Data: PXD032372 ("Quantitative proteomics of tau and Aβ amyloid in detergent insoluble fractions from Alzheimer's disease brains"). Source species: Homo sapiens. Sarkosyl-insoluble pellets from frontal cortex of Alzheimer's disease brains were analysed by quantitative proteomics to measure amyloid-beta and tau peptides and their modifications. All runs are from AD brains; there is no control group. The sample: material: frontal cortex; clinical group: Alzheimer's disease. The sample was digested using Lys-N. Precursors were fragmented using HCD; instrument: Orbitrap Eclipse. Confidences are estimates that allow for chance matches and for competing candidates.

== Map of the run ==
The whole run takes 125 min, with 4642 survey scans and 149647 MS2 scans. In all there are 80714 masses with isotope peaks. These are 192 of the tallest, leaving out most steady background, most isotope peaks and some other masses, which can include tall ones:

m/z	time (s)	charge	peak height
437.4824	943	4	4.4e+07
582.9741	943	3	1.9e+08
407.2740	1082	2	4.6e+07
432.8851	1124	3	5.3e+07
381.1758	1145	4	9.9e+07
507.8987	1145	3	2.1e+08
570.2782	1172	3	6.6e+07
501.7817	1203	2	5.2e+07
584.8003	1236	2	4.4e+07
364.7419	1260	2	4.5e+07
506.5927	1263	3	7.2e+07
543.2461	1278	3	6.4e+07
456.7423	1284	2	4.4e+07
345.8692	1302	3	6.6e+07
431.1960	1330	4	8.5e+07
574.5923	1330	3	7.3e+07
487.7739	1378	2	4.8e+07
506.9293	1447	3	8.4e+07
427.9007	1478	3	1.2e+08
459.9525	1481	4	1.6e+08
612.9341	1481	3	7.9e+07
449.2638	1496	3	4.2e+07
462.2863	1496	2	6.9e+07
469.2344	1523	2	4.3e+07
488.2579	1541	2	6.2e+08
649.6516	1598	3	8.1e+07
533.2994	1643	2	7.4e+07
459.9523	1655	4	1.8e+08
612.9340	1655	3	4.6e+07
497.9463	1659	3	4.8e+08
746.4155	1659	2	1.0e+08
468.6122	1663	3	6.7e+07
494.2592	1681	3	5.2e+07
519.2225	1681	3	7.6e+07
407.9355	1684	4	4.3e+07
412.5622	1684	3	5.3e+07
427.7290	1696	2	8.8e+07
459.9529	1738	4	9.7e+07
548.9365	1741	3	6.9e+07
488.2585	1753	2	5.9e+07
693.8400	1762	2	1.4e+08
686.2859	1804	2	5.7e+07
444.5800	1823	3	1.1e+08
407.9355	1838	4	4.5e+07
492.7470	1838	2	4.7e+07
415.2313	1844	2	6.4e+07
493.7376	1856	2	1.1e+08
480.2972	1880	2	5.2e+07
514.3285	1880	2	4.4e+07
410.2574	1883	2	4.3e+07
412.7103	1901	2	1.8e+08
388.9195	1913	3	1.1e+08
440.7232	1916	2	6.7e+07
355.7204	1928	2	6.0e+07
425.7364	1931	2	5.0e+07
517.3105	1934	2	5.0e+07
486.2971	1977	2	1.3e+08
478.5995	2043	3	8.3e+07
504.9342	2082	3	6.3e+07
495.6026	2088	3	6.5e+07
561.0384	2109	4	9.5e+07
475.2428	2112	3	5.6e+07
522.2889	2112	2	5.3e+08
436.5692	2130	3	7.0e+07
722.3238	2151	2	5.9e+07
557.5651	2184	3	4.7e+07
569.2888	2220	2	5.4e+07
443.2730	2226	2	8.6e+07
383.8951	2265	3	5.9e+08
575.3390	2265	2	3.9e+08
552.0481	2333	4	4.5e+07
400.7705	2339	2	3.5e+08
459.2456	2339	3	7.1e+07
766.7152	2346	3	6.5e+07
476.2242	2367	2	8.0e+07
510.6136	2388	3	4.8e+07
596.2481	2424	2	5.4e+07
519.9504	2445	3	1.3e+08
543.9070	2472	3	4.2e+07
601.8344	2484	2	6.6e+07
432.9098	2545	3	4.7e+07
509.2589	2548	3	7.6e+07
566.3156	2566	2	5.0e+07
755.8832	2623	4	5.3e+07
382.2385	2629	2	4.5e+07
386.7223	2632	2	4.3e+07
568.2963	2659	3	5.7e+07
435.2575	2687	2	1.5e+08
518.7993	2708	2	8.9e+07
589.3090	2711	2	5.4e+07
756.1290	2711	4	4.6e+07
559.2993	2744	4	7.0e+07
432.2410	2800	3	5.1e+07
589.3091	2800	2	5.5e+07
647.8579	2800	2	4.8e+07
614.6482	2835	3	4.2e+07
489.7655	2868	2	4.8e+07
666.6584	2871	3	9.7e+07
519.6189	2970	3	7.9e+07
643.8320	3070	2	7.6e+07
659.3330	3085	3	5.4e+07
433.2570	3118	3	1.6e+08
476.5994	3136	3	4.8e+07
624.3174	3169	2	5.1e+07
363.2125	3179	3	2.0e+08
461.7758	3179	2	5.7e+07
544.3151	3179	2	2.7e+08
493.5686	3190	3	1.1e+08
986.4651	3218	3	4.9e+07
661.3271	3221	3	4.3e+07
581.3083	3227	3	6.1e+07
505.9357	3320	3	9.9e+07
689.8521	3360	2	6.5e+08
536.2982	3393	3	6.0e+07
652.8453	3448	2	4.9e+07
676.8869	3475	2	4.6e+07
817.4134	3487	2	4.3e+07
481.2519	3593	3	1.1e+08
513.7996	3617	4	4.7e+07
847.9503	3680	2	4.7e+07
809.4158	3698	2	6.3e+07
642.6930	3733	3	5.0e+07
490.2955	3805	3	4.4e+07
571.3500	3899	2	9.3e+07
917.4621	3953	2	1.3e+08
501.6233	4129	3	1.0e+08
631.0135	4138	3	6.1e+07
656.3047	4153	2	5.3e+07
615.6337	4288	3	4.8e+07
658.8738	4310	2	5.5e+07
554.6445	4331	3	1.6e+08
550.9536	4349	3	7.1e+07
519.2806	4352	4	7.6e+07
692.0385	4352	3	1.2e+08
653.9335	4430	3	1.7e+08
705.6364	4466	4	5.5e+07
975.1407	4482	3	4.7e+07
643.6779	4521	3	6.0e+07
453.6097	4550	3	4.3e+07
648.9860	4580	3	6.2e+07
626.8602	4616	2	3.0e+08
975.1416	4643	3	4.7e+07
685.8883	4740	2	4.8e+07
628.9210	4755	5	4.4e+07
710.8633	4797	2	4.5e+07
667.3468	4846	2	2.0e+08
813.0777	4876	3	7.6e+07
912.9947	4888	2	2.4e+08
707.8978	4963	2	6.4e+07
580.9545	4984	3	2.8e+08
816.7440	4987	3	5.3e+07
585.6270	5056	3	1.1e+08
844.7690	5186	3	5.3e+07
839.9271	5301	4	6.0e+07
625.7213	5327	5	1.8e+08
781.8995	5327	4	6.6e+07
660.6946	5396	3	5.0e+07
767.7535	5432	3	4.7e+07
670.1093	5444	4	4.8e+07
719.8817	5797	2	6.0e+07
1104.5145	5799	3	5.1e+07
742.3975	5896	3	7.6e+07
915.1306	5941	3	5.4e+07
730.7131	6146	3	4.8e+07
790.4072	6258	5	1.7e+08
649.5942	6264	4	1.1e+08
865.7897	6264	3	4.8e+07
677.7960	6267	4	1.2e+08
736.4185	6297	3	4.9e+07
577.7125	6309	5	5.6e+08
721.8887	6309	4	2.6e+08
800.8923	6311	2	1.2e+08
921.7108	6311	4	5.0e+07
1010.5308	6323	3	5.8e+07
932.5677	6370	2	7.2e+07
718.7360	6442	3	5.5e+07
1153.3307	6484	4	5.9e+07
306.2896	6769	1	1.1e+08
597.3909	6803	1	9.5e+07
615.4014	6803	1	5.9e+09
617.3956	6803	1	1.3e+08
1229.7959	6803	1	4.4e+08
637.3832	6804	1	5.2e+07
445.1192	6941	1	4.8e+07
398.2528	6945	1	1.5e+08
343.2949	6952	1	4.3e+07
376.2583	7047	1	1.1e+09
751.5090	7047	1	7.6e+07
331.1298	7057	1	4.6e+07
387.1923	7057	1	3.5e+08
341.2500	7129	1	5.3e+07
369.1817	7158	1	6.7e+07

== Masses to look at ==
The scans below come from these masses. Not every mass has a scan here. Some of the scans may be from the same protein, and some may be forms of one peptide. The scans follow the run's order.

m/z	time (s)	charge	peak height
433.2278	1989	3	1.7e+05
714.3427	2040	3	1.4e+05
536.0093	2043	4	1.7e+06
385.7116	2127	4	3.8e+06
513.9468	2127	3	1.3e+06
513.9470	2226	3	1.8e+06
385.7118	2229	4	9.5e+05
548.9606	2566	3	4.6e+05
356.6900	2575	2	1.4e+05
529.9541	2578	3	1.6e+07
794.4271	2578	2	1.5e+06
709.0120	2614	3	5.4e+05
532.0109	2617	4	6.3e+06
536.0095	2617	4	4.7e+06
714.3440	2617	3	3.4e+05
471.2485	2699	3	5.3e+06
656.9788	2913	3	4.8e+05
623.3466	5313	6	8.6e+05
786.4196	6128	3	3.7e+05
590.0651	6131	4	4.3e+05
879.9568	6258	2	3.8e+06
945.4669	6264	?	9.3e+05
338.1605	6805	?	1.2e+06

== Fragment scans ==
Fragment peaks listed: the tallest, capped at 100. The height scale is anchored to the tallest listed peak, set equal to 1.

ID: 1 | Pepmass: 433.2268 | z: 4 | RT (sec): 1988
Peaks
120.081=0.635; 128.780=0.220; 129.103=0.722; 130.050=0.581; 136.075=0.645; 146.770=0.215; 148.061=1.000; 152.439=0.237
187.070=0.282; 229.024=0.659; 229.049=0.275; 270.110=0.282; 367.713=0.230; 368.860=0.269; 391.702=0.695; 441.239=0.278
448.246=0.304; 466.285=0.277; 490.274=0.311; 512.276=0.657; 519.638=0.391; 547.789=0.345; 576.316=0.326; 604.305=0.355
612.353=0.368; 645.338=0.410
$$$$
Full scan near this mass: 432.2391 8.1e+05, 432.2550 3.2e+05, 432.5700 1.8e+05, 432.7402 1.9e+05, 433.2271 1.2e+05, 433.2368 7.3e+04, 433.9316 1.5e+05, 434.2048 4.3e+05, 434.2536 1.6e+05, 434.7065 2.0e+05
Assignment: unidentified

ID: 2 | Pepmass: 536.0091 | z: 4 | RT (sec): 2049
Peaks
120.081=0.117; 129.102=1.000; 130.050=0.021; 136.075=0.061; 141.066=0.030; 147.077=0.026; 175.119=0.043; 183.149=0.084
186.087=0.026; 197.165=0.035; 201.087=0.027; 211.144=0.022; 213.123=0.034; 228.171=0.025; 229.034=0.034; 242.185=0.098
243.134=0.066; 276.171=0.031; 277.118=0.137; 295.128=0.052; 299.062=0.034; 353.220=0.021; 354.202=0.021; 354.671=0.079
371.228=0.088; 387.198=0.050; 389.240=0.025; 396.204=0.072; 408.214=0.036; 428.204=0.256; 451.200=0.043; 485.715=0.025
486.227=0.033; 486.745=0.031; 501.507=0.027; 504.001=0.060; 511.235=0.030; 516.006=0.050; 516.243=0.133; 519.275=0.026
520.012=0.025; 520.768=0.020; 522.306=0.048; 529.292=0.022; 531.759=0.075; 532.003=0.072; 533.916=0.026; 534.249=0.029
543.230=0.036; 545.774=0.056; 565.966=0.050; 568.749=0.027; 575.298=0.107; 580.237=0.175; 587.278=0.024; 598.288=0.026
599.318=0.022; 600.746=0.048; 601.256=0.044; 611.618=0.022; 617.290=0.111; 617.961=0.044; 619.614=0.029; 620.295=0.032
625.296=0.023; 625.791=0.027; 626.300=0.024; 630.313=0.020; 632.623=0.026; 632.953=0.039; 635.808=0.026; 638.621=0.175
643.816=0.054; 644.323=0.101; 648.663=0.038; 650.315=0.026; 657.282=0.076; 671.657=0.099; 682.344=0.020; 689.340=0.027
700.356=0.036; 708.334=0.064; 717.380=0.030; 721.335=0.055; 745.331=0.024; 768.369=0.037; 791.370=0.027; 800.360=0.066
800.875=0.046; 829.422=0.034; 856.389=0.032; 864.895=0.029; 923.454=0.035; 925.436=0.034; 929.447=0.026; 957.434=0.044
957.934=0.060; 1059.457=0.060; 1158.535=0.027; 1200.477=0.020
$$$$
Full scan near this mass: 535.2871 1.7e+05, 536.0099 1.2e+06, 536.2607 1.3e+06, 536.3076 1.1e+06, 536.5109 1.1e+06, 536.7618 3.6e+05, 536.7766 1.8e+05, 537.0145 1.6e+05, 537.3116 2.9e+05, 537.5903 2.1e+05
Assignment: KVGGAEGTKLDDDFKEM(ox)ER
Posterior probability: 99%
Protein: Endophilin-A1 (SH3GL2, Q99962)
Peak labels: y1 +R at 175.119, y3 +M(ox)E at 451.200, y4 +E at 580.237, y5 +K at 708.334, y5^2 at 354.671, y6^2 +F at 428.204, y7^2 +D at 485.715, y8^2 +D at 543.230, y9 +D at 1200.477, y9^2 at 600.746, y10^2 +L at 657.282, y11^2 +K at 721.335, y13^2 +GT at 800.360, y13^3 at 533.916, y14^2 +E at 864.895, y16^3 +GA at 619.614, y17^2 +G at 957.434, y17^3 at 638.621, y18^3 +V at 671.657, b2 +KV at 228.171, b7 at 599.318, b8 +T at 700.356, b13^2 at 643.816, y3-CH4SO at 387.198, y4-CH4SO at 516.243, y6-CH4SO^2 at 396.204, y8-CH4SO^2 at 511.235, y9-CH4SO^2 at 568.749, y11-CH4SO^2 at 689.340, y13-CH4SO^2 at 768.369, y13-H2O^2 at 791.370, y14-NH3^2 at 856.389, y17-CH4SO^2 at 925.436, b2-NH3 at 211.144, b8-H2O at 682.344, p-CH4SO^4 at 520.012, p-NH3^4 at 531.759, GGA internal at 186.087, immonium F at 120.081, y13^3 M+1 at 534.249, y17^2 M+1 at 957.934

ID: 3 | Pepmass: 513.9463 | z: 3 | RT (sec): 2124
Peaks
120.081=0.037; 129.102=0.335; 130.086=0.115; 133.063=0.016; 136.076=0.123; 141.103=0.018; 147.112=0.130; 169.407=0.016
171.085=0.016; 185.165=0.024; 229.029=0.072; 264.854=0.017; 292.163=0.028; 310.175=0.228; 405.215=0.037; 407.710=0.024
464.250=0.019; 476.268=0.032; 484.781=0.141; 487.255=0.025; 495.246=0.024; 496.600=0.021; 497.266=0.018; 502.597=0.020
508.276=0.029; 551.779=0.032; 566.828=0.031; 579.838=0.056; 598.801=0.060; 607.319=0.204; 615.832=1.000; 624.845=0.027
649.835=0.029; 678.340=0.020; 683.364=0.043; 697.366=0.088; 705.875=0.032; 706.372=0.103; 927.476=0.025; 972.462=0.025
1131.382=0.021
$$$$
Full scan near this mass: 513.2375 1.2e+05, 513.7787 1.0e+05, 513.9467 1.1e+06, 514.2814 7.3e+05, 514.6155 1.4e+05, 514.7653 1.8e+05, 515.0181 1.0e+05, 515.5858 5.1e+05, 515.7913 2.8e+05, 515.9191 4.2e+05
Assignment: KLEGRRLDFDYK
Posterior probability: 90%
Protein: Endophilin-A1 (SH3GL2, Q99962) (or a close relative)
Peak labels: y1 +K at 147.112, y2 +Y at 310.175, y10^2 at 649.835, y11^2 +L at 706.372, b8^2 at 484.781, b10^2 +FD at 615.832, b11^2 +Y at 697.366, y1-H2O at 129.102, y1-NH3 at 130.086, y2-H2O at 292.163, b8-NH3^2 at 476.268, b10-NH3^2 at 607.319, p-NH3^3 at 508.276, immonium F at 120.081, immonium Y at 136.076

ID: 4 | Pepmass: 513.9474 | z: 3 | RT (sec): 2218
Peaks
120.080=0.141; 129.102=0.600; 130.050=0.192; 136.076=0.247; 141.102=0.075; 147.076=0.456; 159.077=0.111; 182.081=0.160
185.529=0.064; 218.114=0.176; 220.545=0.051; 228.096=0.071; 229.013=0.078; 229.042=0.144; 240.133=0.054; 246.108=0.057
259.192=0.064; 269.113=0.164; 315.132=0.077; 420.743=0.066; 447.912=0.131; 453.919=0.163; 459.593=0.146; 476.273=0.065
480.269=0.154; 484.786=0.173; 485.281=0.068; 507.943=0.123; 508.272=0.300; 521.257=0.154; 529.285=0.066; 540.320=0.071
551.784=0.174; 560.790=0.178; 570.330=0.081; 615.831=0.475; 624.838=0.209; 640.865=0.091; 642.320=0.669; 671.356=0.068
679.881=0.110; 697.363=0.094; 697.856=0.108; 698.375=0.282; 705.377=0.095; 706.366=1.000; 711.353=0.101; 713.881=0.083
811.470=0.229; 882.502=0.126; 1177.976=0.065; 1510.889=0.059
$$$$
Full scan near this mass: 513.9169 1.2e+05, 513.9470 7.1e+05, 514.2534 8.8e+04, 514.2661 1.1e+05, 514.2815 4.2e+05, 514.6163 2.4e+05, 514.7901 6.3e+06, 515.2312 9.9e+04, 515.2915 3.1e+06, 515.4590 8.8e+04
Assignment: KKLEGRRLDFDY
Posterior probability: 90%
Protein: Endophilin-A1 (SH3GL2, Q99962) (or a close relative)
Peak labels: y1 +Y at 182.081, y8^2 at 521.257, y10^2 +LE at 642.320, y11^2 +K at 706.366, b2^2 +KK at 129.102, b11^2 at 679.881, y11-H2O^2 at 697.363, y11-NH3^2 at 697.856, b9-NH3^2 at 540.320, b11-NH3^2 at 671.356, p-H2O^3 at 507.943, p-NH3^3 at 508.272, immonium F at 120.080, immonium Y at 136.076

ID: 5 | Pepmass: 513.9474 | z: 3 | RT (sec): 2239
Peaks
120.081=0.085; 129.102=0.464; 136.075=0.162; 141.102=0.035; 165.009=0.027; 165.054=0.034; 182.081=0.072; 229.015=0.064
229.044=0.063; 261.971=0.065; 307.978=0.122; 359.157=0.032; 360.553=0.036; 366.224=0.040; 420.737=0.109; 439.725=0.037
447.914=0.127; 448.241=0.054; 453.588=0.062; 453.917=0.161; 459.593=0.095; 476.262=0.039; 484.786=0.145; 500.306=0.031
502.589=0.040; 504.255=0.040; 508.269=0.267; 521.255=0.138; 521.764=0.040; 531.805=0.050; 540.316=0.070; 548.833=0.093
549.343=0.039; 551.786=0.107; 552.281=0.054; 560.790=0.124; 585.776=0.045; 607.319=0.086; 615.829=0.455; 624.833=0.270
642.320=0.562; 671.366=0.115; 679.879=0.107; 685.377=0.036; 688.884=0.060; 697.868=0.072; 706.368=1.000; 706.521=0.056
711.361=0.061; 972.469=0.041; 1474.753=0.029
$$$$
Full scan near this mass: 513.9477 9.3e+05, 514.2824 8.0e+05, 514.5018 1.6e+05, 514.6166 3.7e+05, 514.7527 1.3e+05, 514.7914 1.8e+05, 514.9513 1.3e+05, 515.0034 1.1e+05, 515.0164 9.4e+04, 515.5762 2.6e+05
Same precursor as scan 4 and at about the same time. Shared peaks include that scan's b2^2, b11^2, y1, y8^2, y10^2 and y11^2.
Assignment: KKLEGRRLDFDY
Posterior probability: 99%
Protein: Endophilin-A1 (SH3GL2, Q99962) (or a close relative)
Peak labels: y1 +Y at 182.081, y8^2 at 521.255, y9^2 +E at 585.776, y10^2 +L at 642.320, y11^2 +K at 706.368, b2^2 +KK at 129.102, b9^2 at 548.833, b11^2 +FD at 679.879, b9-NH3^2 at 540.316, b11-NH3^2 at 671.366, p-NH3^3 at 508.269, immonium F at 120.081, immonium Y at 136.075

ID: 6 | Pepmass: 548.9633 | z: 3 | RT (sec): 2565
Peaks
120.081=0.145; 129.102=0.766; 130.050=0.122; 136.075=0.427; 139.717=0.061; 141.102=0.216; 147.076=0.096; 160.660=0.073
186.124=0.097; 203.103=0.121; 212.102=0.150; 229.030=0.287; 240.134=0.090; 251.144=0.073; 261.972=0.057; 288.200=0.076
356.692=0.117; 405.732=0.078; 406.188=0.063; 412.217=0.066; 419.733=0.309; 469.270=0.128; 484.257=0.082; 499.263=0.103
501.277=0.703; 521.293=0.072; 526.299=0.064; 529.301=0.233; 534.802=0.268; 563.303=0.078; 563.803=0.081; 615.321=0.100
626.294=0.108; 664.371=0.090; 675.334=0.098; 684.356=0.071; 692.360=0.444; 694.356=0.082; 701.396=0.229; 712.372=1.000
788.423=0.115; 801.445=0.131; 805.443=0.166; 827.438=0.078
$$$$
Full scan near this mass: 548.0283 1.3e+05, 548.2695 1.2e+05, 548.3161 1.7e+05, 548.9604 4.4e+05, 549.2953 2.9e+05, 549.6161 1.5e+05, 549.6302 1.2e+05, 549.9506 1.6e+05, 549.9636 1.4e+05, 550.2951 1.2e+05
Assignment: (cam)-KTIEYLQPNPASRA
Posterior probability: 25%
Next best: KTIE(cam)YLQPNPASRA (10%)
Too few site-determining ions to place the modification firmly.
Protein: Endophilin-A1 (SH3GL2, Q99962), if the peptide is right
Peak labels for the leading candidate: y5 at 501.277, y5^2 at 251.144, y6 +N at 615.321, y7 +P at 712.372, y7^2 at 356.692, b1 +(cam)-K at 186.124, b4 +TIE at 529.301, b5 +Y at 692.360, b6 +L at 805.443, y5-NH3 at 484.257, y7-H2O at 694.356, b5-NH3 at 675.334, b6-NH3 at 788.423, b9-H2O^2 at 563.803, a5 at 664.371, PN internal at 212.102, immonium Y at 136.075

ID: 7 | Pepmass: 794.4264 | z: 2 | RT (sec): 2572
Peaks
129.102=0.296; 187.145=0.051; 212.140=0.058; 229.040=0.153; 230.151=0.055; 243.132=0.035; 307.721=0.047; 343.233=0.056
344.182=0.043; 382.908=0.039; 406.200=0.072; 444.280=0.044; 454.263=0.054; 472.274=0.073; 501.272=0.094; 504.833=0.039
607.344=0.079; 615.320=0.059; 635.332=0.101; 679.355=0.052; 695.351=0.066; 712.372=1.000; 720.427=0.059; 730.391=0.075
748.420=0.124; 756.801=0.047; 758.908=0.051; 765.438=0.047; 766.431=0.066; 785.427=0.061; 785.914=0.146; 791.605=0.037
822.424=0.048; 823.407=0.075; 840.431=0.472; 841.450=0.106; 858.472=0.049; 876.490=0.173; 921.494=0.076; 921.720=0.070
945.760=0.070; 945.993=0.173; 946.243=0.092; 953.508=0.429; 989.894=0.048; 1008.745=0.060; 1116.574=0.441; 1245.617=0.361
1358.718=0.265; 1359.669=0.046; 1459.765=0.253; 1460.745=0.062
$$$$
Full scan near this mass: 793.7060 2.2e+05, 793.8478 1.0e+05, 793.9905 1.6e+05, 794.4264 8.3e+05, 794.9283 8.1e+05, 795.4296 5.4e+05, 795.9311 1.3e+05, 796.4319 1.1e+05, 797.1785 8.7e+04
Assignment: KTIEYLQPNPASRA
Posterior probability: 99%
Protein: Endophilin-A1 (SH3GL2, Q99962)
Peak labels: y5 at 501.272, y6 +N at 615.320, y7 +P at 712.372, y8 +Q at 840.431, y9 +L at 953.508, y10 +Y at 1116.574, y11 +E at 1245.617, y12 +I at 1358.718, y13 +T at 1459.765, y13^2 at 730.391, b2 +KT at 230.151, b3 +I at 343.233, b4 +E at 472.274, b5 +Y at 635.332, b6 +L at 748.420, b7 +Q at 876.490, y7-NH3 at 695.351, y8-H2O at 822.424, y8-NH3 at 823.407, b2-H2O at 212.140, b4-H2O at 454.263, b7-H2O at 858.472, a4 at 444.280, a5 at 607.344, a6 at 720.427, p-H2O^2 at 785.427, p-NH3^2 at 785.914, IE internal at 243.132, TIE internal at 344.182

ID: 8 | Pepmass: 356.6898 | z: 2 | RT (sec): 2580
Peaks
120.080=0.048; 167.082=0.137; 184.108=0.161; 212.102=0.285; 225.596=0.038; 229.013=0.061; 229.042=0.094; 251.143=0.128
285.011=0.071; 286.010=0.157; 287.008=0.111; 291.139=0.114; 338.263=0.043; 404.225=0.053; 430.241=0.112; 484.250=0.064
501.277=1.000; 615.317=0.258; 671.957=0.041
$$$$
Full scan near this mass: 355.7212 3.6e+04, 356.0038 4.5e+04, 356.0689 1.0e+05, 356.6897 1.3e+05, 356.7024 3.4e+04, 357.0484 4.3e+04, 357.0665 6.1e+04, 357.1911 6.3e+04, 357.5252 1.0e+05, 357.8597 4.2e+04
Assignment: PNPASRA
Posterior probability: 98%
Protein: Endophilin-A1 (SH3GL2, Q99962) (or a close relative)
Peak labels: y4 at 404.225, y5 +P at 501.277, y5^2 at 251.143, y6 +N at 615.317, b2 +PN at 212.102, y5-NH3 at 484.250, a2 at 184.108

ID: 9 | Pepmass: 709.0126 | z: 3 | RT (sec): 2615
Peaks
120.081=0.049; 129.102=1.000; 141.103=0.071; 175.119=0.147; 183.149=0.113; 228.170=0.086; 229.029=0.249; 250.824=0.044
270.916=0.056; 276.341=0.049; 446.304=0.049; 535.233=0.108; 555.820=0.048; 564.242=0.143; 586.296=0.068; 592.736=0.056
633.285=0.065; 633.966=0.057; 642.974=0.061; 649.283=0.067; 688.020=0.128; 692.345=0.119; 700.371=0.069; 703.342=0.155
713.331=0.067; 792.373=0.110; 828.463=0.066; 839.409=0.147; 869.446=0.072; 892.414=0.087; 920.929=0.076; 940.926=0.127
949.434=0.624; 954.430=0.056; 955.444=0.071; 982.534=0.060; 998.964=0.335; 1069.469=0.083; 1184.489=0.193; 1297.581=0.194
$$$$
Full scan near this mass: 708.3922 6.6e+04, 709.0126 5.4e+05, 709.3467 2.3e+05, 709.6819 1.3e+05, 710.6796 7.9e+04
Against scan 2, the neutral mass is about 15.99 Da lighter. Shared peaks include that scan's b2, b8 and y1. Moved by the same mass, divided by the ion's charge: scan 2's y4 to 564.242, y5 to 692.345, y8^2 to 535.233, y9 to 1184.489, y10^2 to 649.283.
Assignment: KVGGAEGTKLDDDFKEMER
Posterior probability: 99%
Protein: Endophilin-A1 (SH3GL2, Q99962)
Peak labels: y1 +R at 175.119, y4 +EME at 564.242, y5 +K at 692.345, y6 +F at 839.409, y7 +D at 954.430, y8 +D at 1069.469, y8^2 at 535.233, y9 +D at 1184.489, y10 +L at 1297.581, y10^2 at 649.283, y11^2 +K at 713.331, y13^2 +GT at 792.373, y15^2 +AE at 892.414, y16^2 +G at 920.929, y17^2 +G at 949.434, y18^2 +V at 998.964, b2 +KV at 228.170, b8 at 700.371, b9 +K at 828.463, b12^2 +LDD at 586.296, y17-NH3^2 at 940.926, p-NH3^3 at 703.342, immonium F at 120.081

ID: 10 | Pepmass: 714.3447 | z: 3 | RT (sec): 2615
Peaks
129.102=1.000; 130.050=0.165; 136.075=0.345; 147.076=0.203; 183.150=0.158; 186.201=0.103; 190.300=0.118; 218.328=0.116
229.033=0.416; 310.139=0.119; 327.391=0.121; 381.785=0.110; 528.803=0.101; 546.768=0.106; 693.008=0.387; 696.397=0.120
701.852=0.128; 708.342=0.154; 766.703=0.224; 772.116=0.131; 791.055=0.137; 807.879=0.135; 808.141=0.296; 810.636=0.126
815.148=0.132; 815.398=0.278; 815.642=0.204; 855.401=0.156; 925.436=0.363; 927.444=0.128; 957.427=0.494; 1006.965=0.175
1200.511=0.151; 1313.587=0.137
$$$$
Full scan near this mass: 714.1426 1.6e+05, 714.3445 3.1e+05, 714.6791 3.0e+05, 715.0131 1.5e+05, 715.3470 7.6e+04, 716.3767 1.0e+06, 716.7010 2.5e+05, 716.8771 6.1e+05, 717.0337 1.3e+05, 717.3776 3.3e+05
Relative to scan 9, the neutral mass is about 16.00 Da heavier. Moved by the same mass, divided by the ion's charge: that scan's y5 to 708.342, y6 to 855.401, y10 to 1313.587, y17^2 to 957.427, y18^2 to 1006.965.
Assignment: KVGGAEGTKLDDDFKEM(ox)ER
Posterior probability: 90%
Protein: Endophilin-A1 (SH3GL2, Q99962)
Peak labels: y5 at 708.342, y6 +F at 855.401, y10 at 1313.587, y17^2 at 957.427, y18^2 +V at 1006.965, y17-CH4SO^2 at 925.436, p-CH4SO^3 at 693.008

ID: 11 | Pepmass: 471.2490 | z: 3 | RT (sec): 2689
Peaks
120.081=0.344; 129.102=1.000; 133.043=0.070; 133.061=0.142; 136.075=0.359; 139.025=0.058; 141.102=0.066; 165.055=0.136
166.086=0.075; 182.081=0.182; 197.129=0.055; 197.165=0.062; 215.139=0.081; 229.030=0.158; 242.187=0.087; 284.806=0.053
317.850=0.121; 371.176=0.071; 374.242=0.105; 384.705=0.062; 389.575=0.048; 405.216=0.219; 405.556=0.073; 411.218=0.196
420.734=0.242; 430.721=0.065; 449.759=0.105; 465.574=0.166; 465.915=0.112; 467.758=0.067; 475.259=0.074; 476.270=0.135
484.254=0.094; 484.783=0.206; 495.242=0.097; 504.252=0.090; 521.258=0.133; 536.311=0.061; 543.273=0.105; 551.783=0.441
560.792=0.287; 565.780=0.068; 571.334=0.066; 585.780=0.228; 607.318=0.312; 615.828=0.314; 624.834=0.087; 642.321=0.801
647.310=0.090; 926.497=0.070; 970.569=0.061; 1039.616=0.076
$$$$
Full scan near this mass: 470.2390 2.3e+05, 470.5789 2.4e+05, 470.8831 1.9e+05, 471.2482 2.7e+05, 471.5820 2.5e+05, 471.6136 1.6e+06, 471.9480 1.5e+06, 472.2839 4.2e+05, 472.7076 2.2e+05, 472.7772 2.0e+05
Relative to scan 3, the neutral mass is about 128.09 Da lighter. Recurring here: that scan's b8^2 and b10^2. Moved by the same mass, divided by the ion's charge: that scan's y2 to 182.081 (y1 here), y10^2 to 585.780 (y9^2 here), y11^2 to 642.321 (y10^2 here).
Assignment: KLEGRRLDFDY
Posterior probability: 99%
Protein: Endophilin-A1 (SH3GL2, Q99962) (or a close relative)
Peak labels: y1 +Y at 182.081, y8^2 at 521.258, y9^2 +E at 585.780, y10^2 +L at 642.321, b2 +KL at 242.187, b8^2 at 484.783, b10^2 +FD at 615.828, b4-NH3 at 411.218, b8-NH3^2 at 476.270, b10-NH3^2 at 607.318, p-NH3^3 at 465.574, immonium F at 120.081, immonium Y at 136.075

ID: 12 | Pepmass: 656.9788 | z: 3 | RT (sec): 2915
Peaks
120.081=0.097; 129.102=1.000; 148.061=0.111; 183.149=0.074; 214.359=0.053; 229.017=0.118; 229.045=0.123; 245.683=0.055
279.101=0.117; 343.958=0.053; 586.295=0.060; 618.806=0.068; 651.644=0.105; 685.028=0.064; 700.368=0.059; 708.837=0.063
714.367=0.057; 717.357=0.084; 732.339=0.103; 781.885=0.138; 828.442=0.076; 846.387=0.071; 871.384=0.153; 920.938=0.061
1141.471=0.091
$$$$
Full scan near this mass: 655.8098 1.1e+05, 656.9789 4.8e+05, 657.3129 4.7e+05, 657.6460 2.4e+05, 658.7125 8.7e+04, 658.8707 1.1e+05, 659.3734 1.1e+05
Against scan 9, this peptide measures about 156.10 Da lighter. Shared peaks include that scan's b8 and b12^2. Moved by the same mass, divided by the ion's charge: that scan's y10 to 1141.471 (y9 here), y17^2 to 871.384 (y16^2 here).
Assignment: KVGGAEGTKLDDDFKEME
Posterior probability: 90%
Protein: Endophilin-A1 (SH3GL2, Q99962) (or a close relative)
Peak labels: y1 +E at 148.061, y2 +M at 279.101, y9 at 1141.471, y16^2 at 871.384, b8 at 700.368, b9 +K at 828.442, b12^2 +LDD at 586.295, b14^2 +DF at 717.357, b14-NH3^2 at 708.837, immonium F at 120.081

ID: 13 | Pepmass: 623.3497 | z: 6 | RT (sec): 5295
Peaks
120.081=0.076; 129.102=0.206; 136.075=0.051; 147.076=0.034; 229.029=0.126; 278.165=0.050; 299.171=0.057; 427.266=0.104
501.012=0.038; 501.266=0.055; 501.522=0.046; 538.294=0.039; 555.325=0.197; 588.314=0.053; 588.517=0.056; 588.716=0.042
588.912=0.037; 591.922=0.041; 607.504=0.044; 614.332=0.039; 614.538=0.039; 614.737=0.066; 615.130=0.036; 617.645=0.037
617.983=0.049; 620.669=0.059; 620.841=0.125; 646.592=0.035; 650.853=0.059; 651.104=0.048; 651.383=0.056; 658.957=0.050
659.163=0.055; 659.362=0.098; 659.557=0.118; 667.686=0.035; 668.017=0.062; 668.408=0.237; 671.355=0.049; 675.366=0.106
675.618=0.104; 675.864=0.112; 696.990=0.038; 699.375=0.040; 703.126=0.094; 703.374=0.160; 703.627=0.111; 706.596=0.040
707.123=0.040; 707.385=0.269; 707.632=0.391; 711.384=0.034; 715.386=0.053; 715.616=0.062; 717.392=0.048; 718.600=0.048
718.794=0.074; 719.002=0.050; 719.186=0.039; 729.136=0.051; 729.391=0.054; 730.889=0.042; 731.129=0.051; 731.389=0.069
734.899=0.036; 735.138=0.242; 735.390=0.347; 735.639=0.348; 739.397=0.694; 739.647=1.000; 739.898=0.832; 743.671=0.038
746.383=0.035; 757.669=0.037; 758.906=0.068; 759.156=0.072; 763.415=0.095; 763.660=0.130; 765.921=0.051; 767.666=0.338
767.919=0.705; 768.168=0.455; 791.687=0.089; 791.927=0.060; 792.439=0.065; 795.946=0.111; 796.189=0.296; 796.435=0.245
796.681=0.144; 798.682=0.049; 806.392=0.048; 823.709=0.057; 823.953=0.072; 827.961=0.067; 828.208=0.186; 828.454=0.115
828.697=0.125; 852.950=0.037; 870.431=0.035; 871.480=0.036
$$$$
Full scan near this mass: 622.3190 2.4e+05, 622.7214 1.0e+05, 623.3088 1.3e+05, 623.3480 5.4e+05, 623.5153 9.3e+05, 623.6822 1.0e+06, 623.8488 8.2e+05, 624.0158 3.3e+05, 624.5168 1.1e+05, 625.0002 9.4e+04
Assignment: KQAVQILQQVTVRLEERIRQASSQPRREYQP
Posterior probability: 60%
Protein: Endophilin-A1 (SH3GL2, Q99962), if the peptide is right
Peak labels: y16^3 at 667.686, b4 at 427.266, b5 +Q at 555.325, b5^2 at 278.165, b6 +I at 668.408, b2-H2O^2 at 120.081, b5-NH3 at 538.294, b6-NH3 at 651.383, immonium Y at 136.075, y16^3 M+1 at 668.017

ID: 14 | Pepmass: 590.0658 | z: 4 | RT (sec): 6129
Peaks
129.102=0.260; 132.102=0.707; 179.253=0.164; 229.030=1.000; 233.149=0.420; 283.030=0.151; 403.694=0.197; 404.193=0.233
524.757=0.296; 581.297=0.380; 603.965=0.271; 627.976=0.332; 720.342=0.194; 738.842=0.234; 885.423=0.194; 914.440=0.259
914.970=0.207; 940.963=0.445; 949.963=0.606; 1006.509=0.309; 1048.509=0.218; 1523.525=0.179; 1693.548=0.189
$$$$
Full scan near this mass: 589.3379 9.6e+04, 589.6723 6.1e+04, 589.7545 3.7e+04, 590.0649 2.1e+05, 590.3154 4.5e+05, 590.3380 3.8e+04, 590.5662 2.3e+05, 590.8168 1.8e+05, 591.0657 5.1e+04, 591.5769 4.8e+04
Assignment: KRYNEDLELEDAIHTAILTL
Posterior probability: 90%
Protein: Proteasome subunit alpha type-2 (PSMA2, P25787)
Peak labels: y1 +L at 132.102, y2 +T at 233.149, b6^2 at 403.694, b8 +LE at 1048.509, b8^2 at 524.757, b9^2 +L at 581.297, b12^2 +EDA at 738.842, b15^2 +IHT at 914.440, b16^2 +A at 949.963, b17^2 +I at 1006.509, b16-H2O^2 at 940.963

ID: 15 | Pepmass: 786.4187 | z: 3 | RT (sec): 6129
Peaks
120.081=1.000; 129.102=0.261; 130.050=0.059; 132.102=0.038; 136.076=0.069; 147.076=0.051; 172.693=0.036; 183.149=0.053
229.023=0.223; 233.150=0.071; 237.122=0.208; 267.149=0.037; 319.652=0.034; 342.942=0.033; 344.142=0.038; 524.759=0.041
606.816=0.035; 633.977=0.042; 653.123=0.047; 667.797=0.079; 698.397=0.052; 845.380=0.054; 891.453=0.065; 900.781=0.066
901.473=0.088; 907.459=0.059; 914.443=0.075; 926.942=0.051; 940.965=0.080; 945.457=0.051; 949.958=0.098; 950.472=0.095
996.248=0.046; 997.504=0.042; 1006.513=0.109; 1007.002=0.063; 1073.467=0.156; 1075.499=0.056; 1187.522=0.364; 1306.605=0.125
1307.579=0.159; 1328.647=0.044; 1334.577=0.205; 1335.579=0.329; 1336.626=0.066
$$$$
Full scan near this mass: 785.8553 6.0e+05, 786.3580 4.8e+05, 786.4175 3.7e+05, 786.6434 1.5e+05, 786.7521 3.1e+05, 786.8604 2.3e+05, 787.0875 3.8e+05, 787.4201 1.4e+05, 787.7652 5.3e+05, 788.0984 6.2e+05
The same neutral mass as scan 14, at another charge and at about the same time. The peaks in common include that scan's b8^2, b15^2, b16^2, b17^2, y1 and y2.
Assignment: KRYNEDLELEDAIHTAILTL
Posterior probability: 90%
Protein: Proteasome subunit alpha type-2 (PSMA2, P25787)
Peak labels: y1 +L at 132.102, y2 +T at 233.150, b8^2 at 524.759, b15^2 at 914.443, b16^2 +A at 949.958, b17^2 +I at 1006.513, b16-H2O^2 at 940.965, b17-H2O^2 at 997.504, immonium Y at 136.076

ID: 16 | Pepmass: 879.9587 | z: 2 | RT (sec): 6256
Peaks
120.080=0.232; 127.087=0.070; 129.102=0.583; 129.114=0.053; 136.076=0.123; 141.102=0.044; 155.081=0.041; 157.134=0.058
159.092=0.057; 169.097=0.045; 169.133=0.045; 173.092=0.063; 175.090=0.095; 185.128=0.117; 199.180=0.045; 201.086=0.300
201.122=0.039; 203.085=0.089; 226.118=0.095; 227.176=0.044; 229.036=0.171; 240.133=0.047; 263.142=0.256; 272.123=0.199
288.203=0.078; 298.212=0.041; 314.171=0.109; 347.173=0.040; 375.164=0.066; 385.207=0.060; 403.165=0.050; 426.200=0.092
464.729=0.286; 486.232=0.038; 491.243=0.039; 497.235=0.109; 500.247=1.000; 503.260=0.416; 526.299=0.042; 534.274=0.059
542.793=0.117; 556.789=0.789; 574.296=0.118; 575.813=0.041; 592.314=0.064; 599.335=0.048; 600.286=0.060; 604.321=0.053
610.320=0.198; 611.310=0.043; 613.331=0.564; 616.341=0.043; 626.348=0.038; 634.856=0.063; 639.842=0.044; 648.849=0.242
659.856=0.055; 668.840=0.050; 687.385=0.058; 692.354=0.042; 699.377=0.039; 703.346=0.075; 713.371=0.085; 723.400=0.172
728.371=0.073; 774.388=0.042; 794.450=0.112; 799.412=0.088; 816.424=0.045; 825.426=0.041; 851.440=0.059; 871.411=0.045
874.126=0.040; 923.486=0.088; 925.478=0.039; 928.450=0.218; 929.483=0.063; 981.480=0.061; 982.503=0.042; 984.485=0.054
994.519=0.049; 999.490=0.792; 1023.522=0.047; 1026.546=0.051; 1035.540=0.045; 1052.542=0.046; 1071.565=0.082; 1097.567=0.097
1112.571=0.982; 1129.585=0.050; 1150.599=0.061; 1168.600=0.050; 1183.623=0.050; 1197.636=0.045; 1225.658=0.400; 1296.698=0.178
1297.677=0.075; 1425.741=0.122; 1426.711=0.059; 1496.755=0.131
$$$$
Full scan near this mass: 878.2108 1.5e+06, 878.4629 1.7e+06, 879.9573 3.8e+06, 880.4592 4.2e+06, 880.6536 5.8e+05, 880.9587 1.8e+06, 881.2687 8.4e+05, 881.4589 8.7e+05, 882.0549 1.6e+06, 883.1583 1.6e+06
Assignment: KGPGYPQAEALLAEAML
Posterior probability: 99%
Protein: Endophilin-A1 (SH3GL2, Q99962)
Peak labels: y2 +ML at 263.142, b5 at 503.260, b7 +PQ at 728.371, b8 +A at 799.412, b9 +E at 928.450, b9^2 at 464.729, b10 +A at 999.490, b10^2 at 500.247, b11 +L at 1112.571, b11^2 at 556.789, b12 +L at 1225.658, b12^2 at 613.331, b13 +A at 1296.698, b13^2 at 648.849, b14 +E at 1425.741, b14^2 at 713.371, b2-NH3 at 169.097, b5-NH3 at 486.232, b10-H2O at 981.480, b10-H2O^2 at 491.243, b12-H2O^2 at 604.321, b13-H2O^2 at 639.842, GP-CO internal at 127.087, GP internal at 155.081, AL-CO internal at 157.134, AE-CO internal at 173.092, AM-CO internal at 175.090, AL internal at 185.128, LL-CO internal at 199.180, AE internal at 201.086, AM internal at 203.085, PQ internal at 226.118, LL internal at 227.176, AEA internal at 272.123, ALL internal at 298.212, EAL internal at 314.171, GPGY internal at 375.164, AEAL internal at 385.207, AEAM internal at 403.165, PQAE internal at 426.200, PQAEA internal at 497.235, PQAEAL internal at 610.320, immonium Y at 136.076

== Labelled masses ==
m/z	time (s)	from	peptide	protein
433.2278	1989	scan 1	unassigned	-
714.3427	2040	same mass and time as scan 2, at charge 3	KVGGAEGTKLDDDFKEM(ox)ER	SH3GL2
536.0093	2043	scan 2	KVGGAEGTKLDDDFKEM(ox)ER	SH3GL2
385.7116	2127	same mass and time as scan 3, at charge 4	KLEGRRLDFDYK	SH3GL2 (or a close relative)
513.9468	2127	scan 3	KLEGRRLDFDYK	SH3GL2 (or a close relative)
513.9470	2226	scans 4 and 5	KKLEGRRLDFDY	SH3GL2 (or a close relative)
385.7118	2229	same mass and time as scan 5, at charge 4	KKLEGRRLDFDY	SH3GL2 (or a close relative)
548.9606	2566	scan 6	(cam)-KTIEYLQPNPASRA (only a guess)	SH3GL2, if the peptide is right
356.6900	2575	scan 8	PNPASRA	SH3GL2 (or a close relative)
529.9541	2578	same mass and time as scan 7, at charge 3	KTIEYLQPNPASRA	SH3GL2
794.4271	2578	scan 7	KTIEYLQPNPASRA	SH3GL2
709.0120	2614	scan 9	KVGGAEGTKLDDDFKEMER	SH3GL2
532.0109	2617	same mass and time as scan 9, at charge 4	KVGGAEGTKLDDDFKEMER	SH3GL2
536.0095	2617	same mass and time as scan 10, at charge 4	KVGGAEGTKLDDDFKEM(ox)ER	SH3GL2
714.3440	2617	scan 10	KVGGAEGTKLDDDFKEM(ox)ER	SH3GL2
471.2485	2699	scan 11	KLEGRRLDFDY	SH3GL2 (or a close relative)
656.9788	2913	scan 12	KVGGAEGTKLDDDFKEME	SH3GL2 (or a close relative)
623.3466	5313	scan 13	KQAVQILQQVTVRLEERIRQASSQPRREYQP (uncertain)	SH3GL2, if the peptide is right
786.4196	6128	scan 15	KRYNEDLELEDAIHTAILTL	PSMA2
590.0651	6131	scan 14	KRYNEDLELEDAIHTAILTL	PSMA2
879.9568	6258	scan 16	KGPGYPQAEALLAEAML	SH3GL2
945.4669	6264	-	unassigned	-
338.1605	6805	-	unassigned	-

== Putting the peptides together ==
- Scans 2, 3, 4, 5, 7, 8, 9, 10, 11, 12 and 16: 8 peptides of Endophilin-A1 (SH3GL2, Q99962). These scans cover residues 20-38, 53-66, 82-98 and 159-171 of its 352 residues. 5 of the peptides could also come from a close relative. Scans 6 and 13 may belong here too.